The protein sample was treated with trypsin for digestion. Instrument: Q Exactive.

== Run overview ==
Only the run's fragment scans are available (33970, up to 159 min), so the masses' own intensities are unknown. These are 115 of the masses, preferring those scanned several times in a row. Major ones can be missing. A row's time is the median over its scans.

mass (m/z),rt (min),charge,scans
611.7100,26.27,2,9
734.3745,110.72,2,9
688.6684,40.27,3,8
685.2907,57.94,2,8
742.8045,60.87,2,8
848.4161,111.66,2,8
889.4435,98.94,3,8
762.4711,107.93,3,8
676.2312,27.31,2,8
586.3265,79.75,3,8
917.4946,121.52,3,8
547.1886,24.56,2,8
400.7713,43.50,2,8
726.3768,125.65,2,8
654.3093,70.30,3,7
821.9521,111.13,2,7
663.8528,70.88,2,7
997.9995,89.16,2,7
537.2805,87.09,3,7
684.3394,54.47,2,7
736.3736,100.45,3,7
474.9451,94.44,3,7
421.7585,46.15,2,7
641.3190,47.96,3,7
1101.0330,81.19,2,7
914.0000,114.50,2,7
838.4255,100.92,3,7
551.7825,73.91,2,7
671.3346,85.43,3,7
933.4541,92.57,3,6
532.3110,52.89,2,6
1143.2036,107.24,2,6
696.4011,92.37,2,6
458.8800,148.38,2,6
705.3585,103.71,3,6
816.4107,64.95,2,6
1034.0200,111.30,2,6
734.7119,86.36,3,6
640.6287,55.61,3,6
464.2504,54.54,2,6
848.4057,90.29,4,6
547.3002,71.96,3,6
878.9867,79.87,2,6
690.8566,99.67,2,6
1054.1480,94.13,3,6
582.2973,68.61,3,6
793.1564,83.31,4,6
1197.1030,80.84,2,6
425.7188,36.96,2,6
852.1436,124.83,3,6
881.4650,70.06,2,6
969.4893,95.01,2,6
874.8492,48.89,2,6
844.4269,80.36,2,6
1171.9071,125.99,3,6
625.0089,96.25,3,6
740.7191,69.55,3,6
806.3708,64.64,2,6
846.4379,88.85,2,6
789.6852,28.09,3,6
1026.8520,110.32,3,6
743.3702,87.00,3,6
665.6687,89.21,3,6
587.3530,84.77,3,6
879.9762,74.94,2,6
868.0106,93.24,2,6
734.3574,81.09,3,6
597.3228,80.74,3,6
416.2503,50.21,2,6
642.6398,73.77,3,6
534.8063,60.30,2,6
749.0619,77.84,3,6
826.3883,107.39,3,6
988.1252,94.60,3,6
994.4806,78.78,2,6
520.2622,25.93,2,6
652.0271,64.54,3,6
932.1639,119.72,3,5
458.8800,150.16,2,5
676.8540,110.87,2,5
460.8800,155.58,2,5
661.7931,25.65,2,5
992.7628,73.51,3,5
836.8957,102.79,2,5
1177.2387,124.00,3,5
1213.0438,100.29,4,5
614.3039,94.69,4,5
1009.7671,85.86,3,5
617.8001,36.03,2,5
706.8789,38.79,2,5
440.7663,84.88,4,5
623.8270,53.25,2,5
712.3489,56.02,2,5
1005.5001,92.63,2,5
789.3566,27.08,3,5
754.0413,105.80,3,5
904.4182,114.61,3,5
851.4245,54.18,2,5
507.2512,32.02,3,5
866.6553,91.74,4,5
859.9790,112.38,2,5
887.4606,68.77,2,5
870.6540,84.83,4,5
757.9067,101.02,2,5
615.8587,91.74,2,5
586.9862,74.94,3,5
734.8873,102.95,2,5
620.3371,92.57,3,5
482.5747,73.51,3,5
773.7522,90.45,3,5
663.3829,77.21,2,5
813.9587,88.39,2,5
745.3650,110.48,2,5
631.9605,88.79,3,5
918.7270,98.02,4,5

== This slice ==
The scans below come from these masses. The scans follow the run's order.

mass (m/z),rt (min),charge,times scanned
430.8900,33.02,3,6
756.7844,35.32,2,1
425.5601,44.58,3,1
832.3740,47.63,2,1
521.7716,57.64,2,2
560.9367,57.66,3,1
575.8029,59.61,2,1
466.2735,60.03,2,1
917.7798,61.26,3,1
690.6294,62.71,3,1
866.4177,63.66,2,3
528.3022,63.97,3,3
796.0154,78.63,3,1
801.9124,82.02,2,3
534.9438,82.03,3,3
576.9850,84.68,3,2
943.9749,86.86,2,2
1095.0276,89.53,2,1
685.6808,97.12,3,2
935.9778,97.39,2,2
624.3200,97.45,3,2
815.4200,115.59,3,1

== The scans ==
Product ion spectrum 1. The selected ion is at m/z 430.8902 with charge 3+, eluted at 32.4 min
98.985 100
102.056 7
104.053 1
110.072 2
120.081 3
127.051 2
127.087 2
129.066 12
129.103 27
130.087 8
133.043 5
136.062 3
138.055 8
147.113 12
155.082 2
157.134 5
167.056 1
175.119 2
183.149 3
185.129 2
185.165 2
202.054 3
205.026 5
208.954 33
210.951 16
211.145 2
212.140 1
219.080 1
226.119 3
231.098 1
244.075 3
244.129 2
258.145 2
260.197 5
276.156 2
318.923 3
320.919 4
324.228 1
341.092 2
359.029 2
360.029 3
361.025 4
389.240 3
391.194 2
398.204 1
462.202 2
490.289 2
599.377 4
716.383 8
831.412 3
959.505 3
Annotated peaks: 147.113 y1, 260.197 y2, 389.240 y3, 490.289 y4, 716.383 y6, 831.412 y7, 959.505 y8, 185.129 b2, 129.103 y1-H2O, 130.087 y1-NH3, 157.134 a2, 102.056 immonium E, 104.053 immonium M
Proposed sequence: IAM[+15.9949]KDPETELK, 99%

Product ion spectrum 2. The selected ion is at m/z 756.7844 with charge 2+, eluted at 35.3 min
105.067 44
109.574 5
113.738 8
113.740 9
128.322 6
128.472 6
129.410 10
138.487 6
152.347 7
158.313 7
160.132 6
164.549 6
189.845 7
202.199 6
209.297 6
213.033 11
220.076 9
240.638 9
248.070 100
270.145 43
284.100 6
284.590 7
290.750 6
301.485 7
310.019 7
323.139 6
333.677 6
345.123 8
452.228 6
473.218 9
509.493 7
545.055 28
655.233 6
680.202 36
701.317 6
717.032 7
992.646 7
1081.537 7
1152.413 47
Annotated peaks: none made
Proposed sequence: unassigned

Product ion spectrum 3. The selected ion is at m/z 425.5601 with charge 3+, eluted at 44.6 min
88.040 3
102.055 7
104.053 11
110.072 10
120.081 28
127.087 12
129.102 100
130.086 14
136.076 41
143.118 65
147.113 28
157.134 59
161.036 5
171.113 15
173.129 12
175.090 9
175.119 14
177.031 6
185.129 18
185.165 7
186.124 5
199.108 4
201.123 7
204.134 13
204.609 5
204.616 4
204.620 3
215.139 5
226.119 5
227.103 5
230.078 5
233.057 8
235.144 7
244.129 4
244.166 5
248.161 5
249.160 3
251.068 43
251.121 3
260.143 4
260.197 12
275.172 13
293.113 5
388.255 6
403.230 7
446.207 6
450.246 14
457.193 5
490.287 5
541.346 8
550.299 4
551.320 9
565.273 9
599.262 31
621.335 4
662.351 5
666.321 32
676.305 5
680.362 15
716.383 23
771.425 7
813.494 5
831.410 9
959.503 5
Against scan 1, the neutral mass is about 15.99 Da lighter. Recurring here: that scan's b2, y1, y2, y4, y6, y7 and y8.
Annotated peaks: 147.113 y1, 260.197 y2, 490.287 y4, 716.383 y6, 831.410 y7, 959.503 y8, 185.129 b2, 129.102 y1-H2O, 130.086 y1-NH3, 157.134 a2, 446.207 internal AMKD, 457.193 internal PETE, 88.040 immonium D, 102.055 immonium E, 104.053 immonium M
Proposed sequence: IAMKDPETELK, 99%

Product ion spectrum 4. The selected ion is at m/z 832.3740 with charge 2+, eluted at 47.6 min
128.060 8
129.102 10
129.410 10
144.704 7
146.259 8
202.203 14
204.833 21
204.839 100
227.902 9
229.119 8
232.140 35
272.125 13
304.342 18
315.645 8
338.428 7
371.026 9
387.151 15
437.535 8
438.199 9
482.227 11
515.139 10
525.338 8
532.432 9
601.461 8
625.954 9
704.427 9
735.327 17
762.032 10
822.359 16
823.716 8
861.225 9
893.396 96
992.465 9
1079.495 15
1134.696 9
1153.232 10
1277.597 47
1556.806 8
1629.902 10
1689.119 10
Annotated peaks: 232.140 y2, 735.327 y7, 822.359 y8, 893.396 y9, 992.465 y10, 1079.495 y11, 1277.597 y13, 272.125 b3, 387.151 b4, 438.199 y9-H2O²⁺
Proposed sequence: DGVDPTSVASTASEDGR, 99%

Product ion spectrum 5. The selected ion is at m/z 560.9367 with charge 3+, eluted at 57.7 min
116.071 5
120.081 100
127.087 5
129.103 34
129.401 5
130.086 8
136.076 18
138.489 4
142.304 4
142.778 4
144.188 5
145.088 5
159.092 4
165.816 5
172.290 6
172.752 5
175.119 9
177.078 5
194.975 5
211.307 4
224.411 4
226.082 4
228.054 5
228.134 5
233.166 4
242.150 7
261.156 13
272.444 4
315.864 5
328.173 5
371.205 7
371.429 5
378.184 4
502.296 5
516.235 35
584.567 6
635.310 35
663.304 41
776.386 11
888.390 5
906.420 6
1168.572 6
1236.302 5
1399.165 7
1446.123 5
Annotated peaks: 261.156 y2, 502.296 y4, 328.173 b3, 516.235 b5, 663.304 b6, 776.386 b7, 129.103 y1-H2O, 130.086 y1-NH3, 371.205 y3-H2O, 888.390 y7-NH3, 635.310 a6, 228.134 internal LN, 242.150 internal LQ, 120.081 immonium F
Proposed sequence: RGNMGFLNEC[+57.0215]LQNK, 90%

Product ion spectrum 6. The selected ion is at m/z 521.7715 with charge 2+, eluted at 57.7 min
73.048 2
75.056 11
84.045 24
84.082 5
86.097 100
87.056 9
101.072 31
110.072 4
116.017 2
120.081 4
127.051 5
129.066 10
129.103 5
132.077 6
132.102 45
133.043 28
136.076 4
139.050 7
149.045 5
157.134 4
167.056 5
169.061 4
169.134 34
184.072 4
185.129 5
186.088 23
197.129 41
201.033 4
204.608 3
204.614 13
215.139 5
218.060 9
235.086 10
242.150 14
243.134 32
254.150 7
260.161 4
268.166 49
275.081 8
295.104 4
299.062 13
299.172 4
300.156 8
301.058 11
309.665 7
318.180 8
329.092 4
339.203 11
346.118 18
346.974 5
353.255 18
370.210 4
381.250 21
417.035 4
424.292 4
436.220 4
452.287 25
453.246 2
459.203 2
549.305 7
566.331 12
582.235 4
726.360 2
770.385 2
Annotated peaks: 132.102 y1, 260.161 y2, 197.129 b2, 268.166 b3, 381.250 b4, 452.287 b5, 566.331 b6, 726.360 b7, 242.150 y2-H2O, 243.134 y2-NH3, 299.172 y3-H2O, 300.156 y3-NH3, 459.203 y4-H2O, 549.305 b6-NH3, 169.134 a2, 353.255 a4, 424.292 a5, 157.134 internal AI-CO, 185.129 internal AI, 186.088 internal AN, 218.060 internal C[+57.0215]G, 275.081 internal NC[+57.0215], 346.118 internal ANC[+57.0215], 370.210 internal AIAN, 84.045 immonium Q-NH3, 86.097 immonium L/I, 87.056 immonium N, 101.072 immonium Q, 133.043 immonium C(cam)
Proposed sequence: PVAIANC[+57.0215]GQL, 99%

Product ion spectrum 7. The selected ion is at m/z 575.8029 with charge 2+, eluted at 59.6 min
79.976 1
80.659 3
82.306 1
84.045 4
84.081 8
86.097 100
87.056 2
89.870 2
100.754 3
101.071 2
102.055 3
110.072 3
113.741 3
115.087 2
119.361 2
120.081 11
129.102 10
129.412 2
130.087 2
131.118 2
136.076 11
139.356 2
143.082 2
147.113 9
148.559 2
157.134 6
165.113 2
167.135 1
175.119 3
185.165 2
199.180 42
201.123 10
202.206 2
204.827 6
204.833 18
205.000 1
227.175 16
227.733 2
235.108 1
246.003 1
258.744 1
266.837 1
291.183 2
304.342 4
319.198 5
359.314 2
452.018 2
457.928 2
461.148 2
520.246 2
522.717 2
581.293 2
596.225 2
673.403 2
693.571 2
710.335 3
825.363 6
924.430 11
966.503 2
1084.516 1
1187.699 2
Annotated peaks: 147.113 y1, 319.198 y3, 581.293 y5, 710.335 y6, 825.363 y7, 924.430 y8, 227.175 b2, 129.102 y1-H2O, 130.087 y1-NH3, 199.180 a2, 84.045 immonium E-H2O, 84.081 immonium K-NH3, 86.097 immonium L/I, 102.055 immonium E, 120.081 immonium F
Proposed sequence: IIVDEFDATK, 99%

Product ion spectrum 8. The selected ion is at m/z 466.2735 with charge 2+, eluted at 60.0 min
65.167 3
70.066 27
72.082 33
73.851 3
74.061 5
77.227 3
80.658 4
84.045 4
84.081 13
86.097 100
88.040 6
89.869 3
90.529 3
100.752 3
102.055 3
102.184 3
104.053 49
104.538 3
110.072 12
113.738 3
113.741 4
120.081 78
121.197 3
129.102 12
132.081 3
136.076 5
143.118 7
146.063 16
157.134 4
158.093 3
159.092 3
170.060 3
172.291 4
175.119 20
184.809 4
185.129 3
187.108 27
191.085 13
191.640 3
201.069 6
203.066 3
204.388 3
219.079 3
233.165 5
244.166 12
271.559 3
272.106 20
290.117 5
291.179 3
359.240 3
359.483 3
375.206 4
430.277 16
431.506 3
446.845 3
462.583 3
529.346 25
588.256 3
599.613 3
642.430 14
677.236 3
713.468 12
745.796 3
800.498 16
Annotated peaks: 175.119 y1, 359.240 y3, 430.277 y4, 529.346 y5, 642.430 y6, 713.468 y7, 800.498 y8, 219.079 b2, 290.117 b3, 158.093 y1-NH3, 201.069 b2-H2O, 272.106 b3-H2O, 191.085 a2, 157.134 internal AL-CO, 185.129 internal AL, 72.082 immonium V, 86.097 immonium L/I, 104.053 immonium M
Proposed sequence: MSALVAAIR, 99%

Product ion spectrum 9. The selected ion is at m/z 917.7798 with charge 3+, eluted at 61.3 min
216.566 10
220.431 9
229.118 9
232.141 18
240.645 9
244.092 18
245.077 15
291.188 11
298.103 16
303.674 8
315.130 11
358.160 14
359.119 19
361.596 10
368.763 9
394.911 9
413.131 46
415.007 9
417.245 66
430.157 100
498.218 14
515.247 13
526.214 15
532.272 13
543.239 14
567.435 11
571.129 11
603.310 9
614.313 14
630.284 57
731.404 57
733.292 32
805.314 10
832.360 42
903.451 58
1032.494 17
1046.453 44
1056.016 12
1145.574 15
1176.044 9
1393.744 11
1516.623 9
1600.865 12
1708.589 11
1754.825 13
Annotated peaks: 417.245 y3, 532.272 y4, 603.310 y5, 731.404 y6, 903.451 y8, 1032.494 y9, 1145.574 y10, 1754.825 y15, 315.130 b3, 430.157 b4, 543.239 b5, 515.247 y4-NH3, 298.103 b3-NH3, 413.131 b4-NH3, 526.214 b5-NH3, 229.118 internal DI, 244.092 internal NE, 245.077 internal ED, 358.160 internal EDI, 359.119 internal NED
Proposed sequence: ANEDIVNLQDHTQQLEGDKADLER, 90%

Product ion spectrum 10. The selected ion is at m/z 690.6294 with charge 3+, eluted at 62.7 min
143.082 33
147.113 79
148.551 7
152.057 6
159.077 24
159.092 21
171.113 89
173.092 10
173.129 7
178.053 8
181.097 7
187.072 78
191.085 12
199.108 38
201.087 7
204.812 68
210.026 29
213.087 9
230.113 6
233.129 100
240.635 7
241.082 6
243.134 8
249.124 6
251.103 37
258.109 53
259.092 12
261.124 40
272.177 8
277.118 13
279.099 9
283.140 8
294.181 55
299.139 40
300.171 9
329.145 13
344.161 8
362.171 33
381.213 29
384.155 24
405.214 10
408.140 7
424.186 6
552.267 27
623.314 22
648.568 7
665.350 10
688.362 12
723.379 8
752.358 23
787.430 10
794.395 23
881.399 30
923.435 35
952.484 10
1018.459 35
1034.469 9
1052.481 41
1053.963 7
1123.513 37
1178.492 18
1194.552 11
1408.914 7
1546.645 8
Annotated peaks: 147.113 y1, 294.181 y2, 381.213 y3, 623.314 y6, 752.358 y7, 881.399 y8, 1018.459 y9, 1178.492 y10, 199.108 b2, 362.171 b3, 181.097 b2-H2O, 344.161 b3-H2O, 171.113 a2, 384.155 internal YYG, 424.186 internal PYY
Proposed sequence: TPYYGYFC[+57.0215]HEENGASFK, 99%

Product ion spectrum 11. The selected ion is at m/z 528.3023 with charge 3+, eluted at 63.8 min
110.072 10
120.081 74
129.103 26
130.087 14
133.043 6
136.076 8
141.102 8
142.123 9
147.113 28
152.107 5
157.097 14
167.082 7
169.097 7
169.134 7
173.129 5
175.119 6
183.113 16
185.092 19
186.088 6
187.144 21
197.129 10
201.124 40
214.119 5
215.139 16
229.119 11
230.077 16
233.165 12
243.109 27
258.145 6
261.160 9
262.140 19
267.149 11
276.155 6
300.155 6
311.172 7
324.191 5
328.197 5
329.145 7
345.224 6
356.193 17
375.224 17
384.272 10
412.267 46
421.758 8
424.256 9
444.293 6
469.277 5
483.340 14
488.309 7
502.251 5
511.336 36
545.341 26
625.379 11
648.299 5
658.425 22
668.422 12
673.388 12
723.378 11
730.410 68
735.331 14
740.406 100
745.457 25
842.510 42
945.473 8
Annotated peaks: 147.113 y1, 262.140 y2, 375.224 y3, 488.309 y4, 673.388 y6, 730.410 y7, 412.267 b4, 511.336 b5, 625.379 b6, 740.406 b7, 129.103 y1-H2O, 130.087 y1-NH3, 120.081 b2-NH3²⁺, 723.378 b7-NH3, 384.272 a4, 483.340 a5, 157.097 internal VG, 186.088 internal GQ, 201.124 internal DL-CO, 214.119 internal VN, 229.119 internal DL, 230.077 internal ND, 243.109 internal GGQ, 329.145 internal VND, 356.193 internal LGGQ
Proposed sequence: RVGVVNDLGGQLLDK, 99%

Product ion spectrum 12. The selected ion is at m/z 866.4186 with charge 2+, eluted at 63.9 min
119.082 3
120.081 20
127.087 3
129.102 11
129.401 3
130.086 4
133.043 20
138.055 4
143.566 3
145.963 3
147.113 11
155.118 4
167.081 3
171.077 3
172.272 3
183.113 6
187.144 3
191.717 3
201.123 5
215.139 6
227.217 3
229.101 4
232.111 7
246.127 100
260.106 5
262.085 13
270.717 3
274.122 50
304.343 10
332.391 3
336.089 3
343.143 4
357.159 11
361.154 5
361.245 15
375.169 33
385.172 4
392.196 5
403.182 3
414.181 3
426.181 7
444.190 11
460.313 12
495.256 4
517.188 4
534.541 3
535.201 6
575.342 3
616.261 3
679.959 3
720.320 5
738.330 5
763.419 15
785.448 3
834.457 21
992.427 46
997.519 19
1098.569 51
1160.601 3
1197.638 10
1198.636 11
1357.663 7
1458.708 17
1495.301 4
Annotated peaks: 147.113 y1, 361.245 y3, 460.313 y4, 575.342 y5, 763.419 y7, 834.457 y8, 997.519 y9, 1098.569 y10, 1197.638 y11, 1357.663 y12, 1458.708 y13, 274.122 b2, 375.169 b3, 535.201 b4, 129.102 y1-H2O, 130.086 y1-NH3, 357.159 b3-H2O, 517.188 b4-H2O, 616.261 b5-H2O, 133.043 a1, 246.127 a2, 183.113 internal VT-H2O, 187.144 internal LT-CO, 201.123 internal VT, 215.139 internal LT, 232.111 internal C[+57.0215]V-CO, 260.106 internal C[+57.0215]V, 262.085 internal TC[+57.0215], 343.143 internal TC[+57.0215]V-H2O, 361.154 internal TC[+57.0215]V, 403.182 internal TSDV, 1198.636 y11 iso1
Proposed sequence: C[+57.0215]LTC[+57.0215]VTYATSDVTIK, 99%

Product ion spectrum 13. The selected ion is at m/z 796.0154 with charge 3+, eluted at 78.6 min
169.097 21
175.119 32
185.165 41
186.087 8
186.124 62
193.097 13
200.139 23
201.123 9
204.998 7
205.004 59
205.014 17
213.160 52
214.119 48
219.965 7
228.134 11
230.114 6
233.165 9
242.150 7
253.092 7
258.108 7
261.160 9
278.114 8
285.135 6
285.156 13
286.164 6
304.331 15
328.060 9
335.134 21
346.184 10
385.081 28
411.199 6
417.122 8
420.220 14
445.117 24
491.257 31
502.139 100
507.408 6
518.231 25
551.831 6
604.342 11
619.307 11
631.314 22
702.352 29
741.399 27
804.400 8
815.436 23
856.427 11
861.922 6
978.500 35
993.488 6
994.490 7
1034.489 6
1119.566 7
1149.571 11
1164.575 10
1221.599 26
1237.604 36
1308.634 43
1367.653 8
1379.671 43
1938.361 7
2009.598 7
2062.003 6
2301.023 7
Annotated peaks: 175.119 y1, 420.220 y4, 491.257 y5, 604.342 y6, 741.399 y7, 856.427 y8, 993.488 y9, 1237.604 y11, 619.307 y11²⁺, 804.400 y14²⁺, 445.117 b3, 502.139 b4, 417.122 a3, 242.150 internal LAG, 335.134 internal GYN, 994.490 y9 iso1
Proposed sequence: C[+39.9949]DWGYNIQEPFHDHLAGSTR, 70%

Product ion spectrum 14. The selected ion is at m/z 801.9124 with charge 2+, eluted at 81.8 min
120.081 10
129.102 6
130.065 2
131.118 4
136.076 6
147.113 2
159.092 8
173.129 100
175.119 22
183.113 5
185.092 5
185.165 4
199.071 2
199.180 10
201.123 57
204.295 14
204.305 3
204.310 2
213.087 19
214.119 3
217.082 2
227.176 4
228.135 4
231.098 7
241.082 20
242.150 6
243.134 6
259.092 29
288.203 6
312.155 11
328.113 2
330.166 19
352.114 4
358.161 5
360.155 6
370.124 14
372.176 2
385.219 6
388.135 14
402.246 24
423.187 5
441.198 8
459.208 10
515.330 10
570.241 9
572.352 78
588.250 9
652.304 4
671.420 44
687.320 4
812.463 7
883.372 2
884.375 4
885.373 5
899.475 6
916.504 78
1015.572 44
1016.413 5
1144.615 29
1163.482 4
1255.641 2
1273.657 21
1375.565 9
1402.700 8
Annotated peaks: 175.119 y1, 288.203 y2, 402.246 y3, 515.330 y4, 572.352 y5, 671.420 y6, 916.504 y8, 1015.572 y9, 1144.615 y10, 1273.657 y11, 1402.700 y12, 201.123 b2, 330.166 b3, 459.208 b4, 588.250 b5, 687.320 b6, 385.219 y3-NH3, 899.475 y8-NH3, 1255.641 y11-H2O, 183.113 b2-H2O, 312.155 b3-H2O, 441.198 b4-H2O, 570.241 b5-H2O, 173.129 a2, 214.119 internal VN, 228.135 internal IN, 231.098 internal EE-CO, 241.082 internal EE-H2O, 243.134 internal LE, 259.092 internal EE, 358.161 internal EEV, 370.124 internal EEE-H2O, 372.176 internal LEE, 388.135 internal EEE
Proposed sequence: SLEEEVNMVGINLR, 99%

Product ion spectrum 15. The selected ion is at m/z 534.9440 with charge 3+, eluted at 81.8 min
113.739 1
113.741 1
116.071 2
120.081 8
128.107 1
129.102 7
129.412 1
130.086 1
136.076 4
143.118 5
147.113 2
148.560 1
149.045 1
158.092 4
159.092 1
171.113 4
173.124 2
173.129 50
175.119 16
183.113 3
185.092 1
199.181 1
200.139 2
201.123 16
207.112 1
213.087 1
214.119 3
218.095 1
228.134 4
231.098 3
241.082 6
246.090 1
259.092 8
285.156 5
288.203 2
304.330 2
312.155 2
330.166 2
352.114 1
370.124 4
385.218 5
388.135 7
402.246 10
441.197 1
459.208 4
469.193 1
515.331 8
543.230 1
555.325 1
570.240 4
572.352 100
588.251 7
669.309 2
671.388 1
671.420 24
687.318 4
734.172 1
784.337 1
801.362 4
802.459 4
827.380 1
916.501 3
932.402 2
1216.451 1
The same neutral mass as scan 14, in a different charge state and at about the same time. Shared peaks include scan 14's b6, y1, y2, y3, y4, y5, y6 and y8.
Annotated peaks: 175.119 y1, 288.203 y2, 402.246 y3, 515.331 y4, 572.352 y5, 671.420 y6, 802.459 y7, 916.501 y8, 201.123 b2, 330.166 b3, 459.208 b4, 588.251 b5, 687.318 b6, 801.362 b7, 932.402 b8, 158.092 y1-NH3, 385.218 y3-NH3, 555.325 y5-NH3, 183.113 b2-H2O, 312.155 b3-H2O, 441.197 b4-H2O, 570.240 b5-H2O, 669.309 b6-H2O, 784.337 b7-NH3, 173.129 a2, 143.118 internal GI-CO, 171.113 internal GI, 200.139 internal IN-CO, 214.119 internal VN, 218.095 internal NM-CO, 228.134 internal IN, 231.098 internal EE-CO, 241.082 internal EE-H2O, 246.090 internal NM, 259.092 internal EE, 285.156 internal GIN, 370.124 internal EEE-H2O, 388.135 internal EEE
Proposed sequence: SLEEEVNMVGINLR, 99%

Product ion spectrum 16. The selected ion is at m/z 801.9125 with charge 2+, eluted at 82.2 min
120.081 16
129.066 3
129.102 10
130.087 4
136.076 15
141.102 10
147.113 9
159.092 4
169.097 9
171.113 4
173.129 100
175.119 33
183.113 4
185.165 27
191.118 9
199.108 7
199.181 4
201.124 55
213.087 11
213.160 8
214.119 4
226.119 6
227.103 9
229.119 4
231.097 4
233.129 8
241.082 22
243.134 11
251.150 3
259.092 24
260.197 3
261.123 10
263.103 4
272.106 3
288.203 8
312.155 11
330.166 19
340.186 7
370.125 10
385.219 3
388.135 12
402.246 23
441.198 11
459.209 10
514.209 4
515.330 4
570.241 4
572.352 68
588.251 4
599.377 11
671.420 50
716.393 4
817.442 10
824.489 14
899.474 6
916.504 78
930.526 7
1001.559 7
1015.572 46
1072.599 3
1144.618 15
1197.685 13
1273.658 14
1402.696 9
Same precursor as scan 14 and at about the same time. Shared peaks include that scan's y4, y5, y6, y8, y9, y10, y11 and y12.
Annotated peaks: 175.119 y1, 288.203 y2, 402.246 y3, 515.330 y4, 572.352 y5, 671.420 y6, 916.504 y8, 1015.572 y9, 1144.618 y10, 1273.658 y11, 1402.696 y12, 201.124 b2, 330.166 b3, 459.209 b4, 588.251 b5, 385.219 y3-NH3, 899.474 y8-NH3, 183.113 b2-H2O, 312.155 b3-H2O, 441.198 b4-H2O, 570.241 b5-H2O, 173.129 a2, 171.113 internal GI, 214.119 internal VN, 229.119 internal EV, 231.097 internal EE-CO, 241.082 internal EE-H2O, 243.134 internal LE, 259.092 internal EE, 370.125 internal EEE-H2O, 388.135 internal EEE
Proposed sequence: SLEEEVNMVGINLR, 99%

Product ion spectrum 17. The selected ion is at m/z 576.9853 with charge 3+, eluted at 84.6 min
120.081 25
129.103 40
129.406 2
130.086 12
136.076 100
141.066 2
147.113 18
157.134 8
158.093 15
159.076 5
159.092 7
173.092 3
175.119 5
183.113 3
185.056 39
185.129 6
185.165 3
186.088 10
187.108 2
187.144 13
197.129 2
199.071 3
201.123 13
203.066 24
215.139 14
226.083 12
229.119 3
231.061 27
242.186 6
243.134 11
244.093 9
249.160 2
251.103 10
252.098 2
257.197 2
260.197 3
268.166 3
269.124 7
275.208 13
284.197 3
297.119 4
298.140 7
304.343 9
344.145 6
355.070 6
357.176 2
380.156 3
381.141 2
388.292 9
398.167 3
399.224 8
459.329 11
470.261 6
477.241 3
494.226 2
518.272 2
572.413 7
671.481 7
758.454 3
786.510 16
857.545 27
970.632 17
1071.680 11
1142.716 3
Annotated peaks: 147.113 y1, 275.208 y2, 388.292 y3, 459.329 y4, 572.413 y5, 671.481 y6, 786.510 y7, 857.545 y8, 970.632 y9, 1071.680 y10, 1142.716 y11, 231.061 b2, 344.145 b3, 129.103 y1-H2O, 130.086 y1-NH3, 257.197 y2-H2O, 203.066 a2, 284.197 internal VLA, 357.176 internal LEN, 399.224 internal LADV
Proposed sequence: DDLENATLADVLALKK, 99%

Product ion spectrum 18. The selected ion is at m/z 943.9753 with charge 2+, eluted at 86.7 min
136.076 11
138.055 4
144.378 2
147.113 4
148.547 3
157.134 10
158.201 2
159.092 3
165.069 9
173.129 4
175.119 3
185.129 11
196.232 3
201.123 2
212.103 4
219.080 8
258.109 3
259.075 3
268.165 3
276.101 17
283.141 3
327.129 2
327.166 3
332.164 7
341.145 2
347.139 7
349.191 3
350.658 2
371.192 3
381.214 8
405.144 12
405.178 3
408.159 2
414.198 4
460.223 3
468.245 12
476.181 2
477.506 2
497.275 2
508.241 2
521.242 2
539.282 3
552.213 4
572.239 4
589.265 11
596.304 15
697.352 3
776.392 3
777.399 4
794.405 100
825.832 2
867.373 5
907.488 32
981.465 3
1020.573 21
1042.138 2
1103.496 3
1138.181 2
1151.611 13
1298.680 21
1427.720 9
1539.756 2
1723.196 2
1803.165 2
Annotated peaks: 147.113 y1, 381.214 y3, 468.245 y4, 539.282 y5, 596.304 y6, 697.352 y7, 794.405 y8, 907.488 y9, 1020.573 y10, 1151.611 y11, 1298.680 y12, 1427.720 y13, 185.129 b2, 332.164 b3, 460.223 b4, 589.265 b5, 867.373 b7, 776.392 y8-H2O, 268.165 b3-CH4SO, 572.239 b5-NH3, 157.134 a2, 219.080 internal AM[+15.9949], 258.109 internal QE, 276.101 internal M[+15.9949]Q, 327.166 internal PTGA, 347.139 internal AM[+15.9949]Q, 405.144 internal M[+15.9949]QE, 405.178 internal QEF, 408.159 internal EFM, 414.198 internal PTGAS, 476.181 internal AM[+15.9949]QE, 521.242 internal EFML, 552.213 internal M[+15.9949]QEF
Proposed sequence: LAM[+15.9949]QEFMLLPTGASSFK, 99%

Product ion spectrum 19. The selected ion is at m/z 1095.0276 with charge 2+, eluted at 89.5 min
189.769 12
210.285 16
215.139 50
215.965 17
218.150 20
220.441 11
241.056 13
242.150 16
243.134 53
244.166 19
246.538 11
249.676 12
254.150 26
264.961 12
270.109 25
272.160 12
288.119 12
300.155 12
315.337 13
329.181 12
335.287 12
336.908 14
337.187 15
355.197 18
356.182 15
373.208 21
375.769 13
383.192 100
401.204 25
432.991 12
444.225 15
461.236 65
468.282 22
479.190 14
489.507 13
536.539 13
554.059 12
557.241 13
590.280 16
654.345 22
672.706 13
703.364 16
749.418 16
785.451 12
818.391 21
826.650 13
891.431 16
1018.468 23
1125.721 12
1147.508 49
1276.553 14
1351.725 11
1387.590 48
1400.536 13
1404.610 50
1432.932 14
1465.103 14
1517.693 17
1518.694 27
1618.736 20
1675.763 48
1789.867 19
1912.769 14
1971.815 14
Annotated peaks: 218.150 y2, 461.236 y4, 590.280 y5, 703.364 y6, 818.391 y7, 1018.468 y9, 1147.508 y10, 1276.553 y11, 1404.610 y12, 1517.693 y13, 1618.736 y14, 1675.763 y15, 243.134 b2, 300.155 b3, 401.204 b4, 785.451 b8, 329.181 y3-H2O, 1387.590 y12-NH3, 383.192 b4-H2O, 654.345 b7-H2O, 215.139 a2, 272.160 a3, 373.208 a4, 242.150 internal LQ, 270.109 internal EGT-H2O, 288.119 internal EGT, 1518.694 y13 iso1
Proposed sequence: LEGTIGTLQEEAEDLENEAK, 99%

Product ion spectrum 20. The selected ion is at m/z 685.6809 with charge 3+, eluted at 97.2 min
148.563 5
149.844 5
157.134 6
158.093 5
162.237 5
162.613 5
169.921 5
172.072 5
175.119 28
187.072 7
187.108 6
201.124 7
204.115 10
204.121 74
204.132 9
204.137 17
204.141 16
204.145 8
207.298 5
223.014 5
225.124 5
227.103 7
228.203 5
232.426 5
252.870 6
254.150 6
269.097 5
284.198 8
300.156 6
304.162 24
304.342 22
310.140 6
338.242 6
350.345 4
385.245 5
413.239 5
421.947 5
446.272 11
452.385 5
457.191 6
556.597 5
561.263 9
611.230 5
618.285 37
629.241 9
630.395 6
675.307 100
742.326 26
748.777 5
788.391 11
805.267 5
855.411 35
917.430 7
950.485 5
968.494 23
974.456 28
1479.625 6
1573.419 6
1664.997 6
Annotated peaks: 175.119 y1, 304.162 y2, 561.263 y5, 618.285 y6, 675.307 y7, 788.391 y8, 917.430 y9, 974.456 y10, 629.241 b6, 742.326 b7, 855.411 b8, 968.494 b9, 158.093 y1-NH3, 611.230 b6-H2O, 950.485 b9-H2O, 172.072 internal GGG, 187.072 internal EG, 227.103 internal PE, 284.198 internal GII, 300.156 internal EGI, 413.239 internal EGII, 457.191 internal PETE
Proposed sequence: DPETEGIILIGEIGGGAEER, 99%

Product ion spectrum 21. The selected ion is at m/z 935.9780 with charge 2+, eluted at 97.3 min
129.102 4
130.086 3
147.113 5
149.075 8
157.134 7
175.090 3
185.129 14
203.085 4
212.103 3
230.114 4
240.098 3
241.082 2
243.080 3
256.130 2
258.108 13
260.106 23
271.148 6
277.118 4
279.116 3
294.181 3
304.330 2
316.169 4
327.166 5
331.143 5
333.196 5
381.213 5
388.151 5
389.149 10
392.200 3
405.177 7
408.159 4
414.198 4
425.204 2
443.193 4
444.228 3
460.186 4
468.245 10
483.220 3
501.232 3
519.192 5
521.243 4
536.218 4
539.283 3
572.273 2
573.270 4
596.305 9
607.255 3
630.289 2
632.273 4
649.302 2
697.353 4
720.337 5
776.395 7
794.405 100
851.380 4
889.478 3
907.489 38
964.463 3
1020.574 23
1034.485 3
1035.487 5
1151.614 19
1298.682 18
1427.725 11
Against scan 18, this peptide measures about 15.99 Da lighter. Recurring here: scan 18's y6, y7, y8, y9, y10, y11, y12 and y13. Shifted by that mass: that scan's b3 to 316.169, b4 to 444.228, b5 to 573.270, b7 to 851.380.
Annotated peaks: 147.113 y1, 294.181 y2, 381.213 y3, 468.245 y4, 539.283 y5, 596.305 y6, 697.353 y7, 794.405 y8, 907.489 y9, 1020.574 y10, 1151.614 y11, 1298.682 y12, 1427.725 y13, 185.129 b2, 316.169 b3, 444.228 b4, 573.270 b5, 720.337 b6, 851.380 b7, 964.463 b8, 129.102 y1-H2O, 130.086 y1-NH3, 776.395 y8-H2O, 889.478 y9-H2O, 157.134 a2, 175.090 internal AM-CO, 203.085 internal AM, 212.103 internal TGA-H2O, 230.114 internal TGA, 240.098 internal QE-H2O, 256.130 internal PTG, 258.108 internal QE, 260.106 internal MQ, 277.118 internal EF, 279.116 internal FM, 327.166 internal PTGA, 331.143 internal AMQ, 389.149 internal MQE, 392.200 internal FML, 405.177 internal QEF, 408.159 internal EFM, 414.198 internal PTGAS, 460.186 internal AMQE, 501.232 internal PTGASS, 521.243 internal EFML, 536.218 internal MQEF
Proposed sequence: LAMQEFMLLPTGASSFK, 99%

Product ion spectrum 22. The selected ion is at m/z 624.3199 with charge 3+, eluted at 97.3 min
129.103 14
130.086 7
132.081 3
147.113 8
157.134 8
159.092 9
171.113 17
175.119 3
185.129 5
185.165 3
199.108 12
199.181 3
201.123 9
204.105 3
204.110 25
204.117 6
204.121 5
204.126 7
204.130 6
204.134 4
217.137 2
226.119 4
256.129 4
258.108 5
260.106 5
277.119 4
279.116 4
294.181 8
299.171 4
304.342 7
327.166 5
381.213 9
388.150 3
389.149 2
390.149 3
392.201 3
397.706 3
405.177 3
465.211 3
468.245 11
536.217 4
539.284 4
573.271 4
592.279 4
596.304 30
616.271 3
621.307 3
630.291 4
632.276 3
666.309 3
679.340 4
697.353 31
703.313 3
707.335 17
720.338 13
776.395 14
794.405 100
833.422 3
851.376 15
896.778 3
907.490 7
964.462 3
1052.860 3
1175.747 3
Same neutral mass as scan 21, in a different charge state and at about the same time. The peaks in common include scan 21's y2, y3, y4, y5, y6, y7, y8 and y9.
Annotated peaks: 147.113 y1, 294.181 y2, 381.213 y3, 468.245 y4, 539.284 y5, 596.304 y6, 697.353 y7, 794.405 y8, 397.706 y8²⁺, 907.490 y9, 185.129 b2, 573.271 b5, 720.338 b6, 851.376 b7, 964.462 b8, 129.103 y1-H2O, 130.086 y1-NH3, 679.340 y7-H2O, 776.395 y8-H2O, 703.313 b6-NH3, 157.134 a2, 171.113 internal PT-CO, 199.108 internal PT, 256.129 internal PTG, 258.108 internal QE, 260.106 internal MQ, 277.119 internal EF, 279.116 internal FM, 327.166 internal PTGA, 389.149 internal MQE, 392.201 internal FML, 405.177 internal QEF, 536.217 internal MQEF
Proposed sequence: LAMQEFMLLPTGASSFK, 99%

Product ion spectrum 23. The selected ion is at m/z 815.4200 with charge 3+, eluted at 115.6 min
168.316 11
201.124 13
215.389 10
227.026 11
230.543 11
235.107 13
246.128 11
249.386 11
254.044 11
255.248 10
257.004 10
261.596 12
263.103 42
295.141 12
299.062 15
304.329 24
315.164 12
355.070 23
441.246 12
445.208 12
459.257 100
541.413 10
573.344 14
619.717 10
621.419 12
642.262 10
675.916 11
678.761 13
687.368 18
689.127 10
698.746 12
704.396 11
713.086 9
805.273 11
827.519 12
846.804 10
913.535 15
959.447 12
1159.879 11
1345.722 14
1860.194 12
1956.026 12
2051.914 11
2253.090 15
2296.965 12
Annotated peaks: none made
Proposed sequence: unknown

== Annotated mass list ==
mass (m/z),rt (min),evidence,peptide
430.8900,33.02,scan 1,IAM[+15.9949]KDPETELK
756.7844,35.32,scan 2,unlabelled
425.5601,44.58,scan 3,IAMKDPETELK
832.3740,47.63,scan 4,DGVDPTSVASTASEDGR
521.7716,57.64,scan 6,PVAIANC[+57.0215]GQL
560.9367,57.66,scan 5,RGNMGFLNEC[+57.0215]LQNK
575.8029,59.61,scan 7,IIVDEFDATK
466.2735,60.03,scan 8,MSALVAAIR
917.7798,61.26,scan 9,ANEDIVNLQDHTQQLEGDKADLER
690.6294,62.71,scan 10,TPYYGYFC[+57.0215]HEENGASFK
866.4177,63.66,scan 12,C[+57.0215]LTC[+57.0215]VTYATSDVTIK
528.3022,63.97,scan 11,RVGVVNDLGGQLLDK
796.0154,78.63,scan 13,C[+39.9949]DWGYNIQEPFHDHLAGSTR (uncertain)
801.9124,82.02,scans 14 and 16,SLEEEVNMVGINLR
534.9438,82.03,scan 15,SLEEEVNMVGINLR
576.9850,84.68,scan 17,DDLENATLADVLALKK
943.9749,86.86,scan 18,LAM[+15.9949]QEFMLLPTGASSFK
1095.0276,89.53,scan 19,LEGTIGTLQEEAEDLENEAK
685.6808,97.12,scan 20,DPETEGIILIGEIGGGAEER
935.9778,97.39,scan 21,LAMQEFMLLPTGASSFK
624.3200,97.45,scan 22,LAMQEFMLLPTGASSFK
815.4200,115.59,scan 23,unlabelled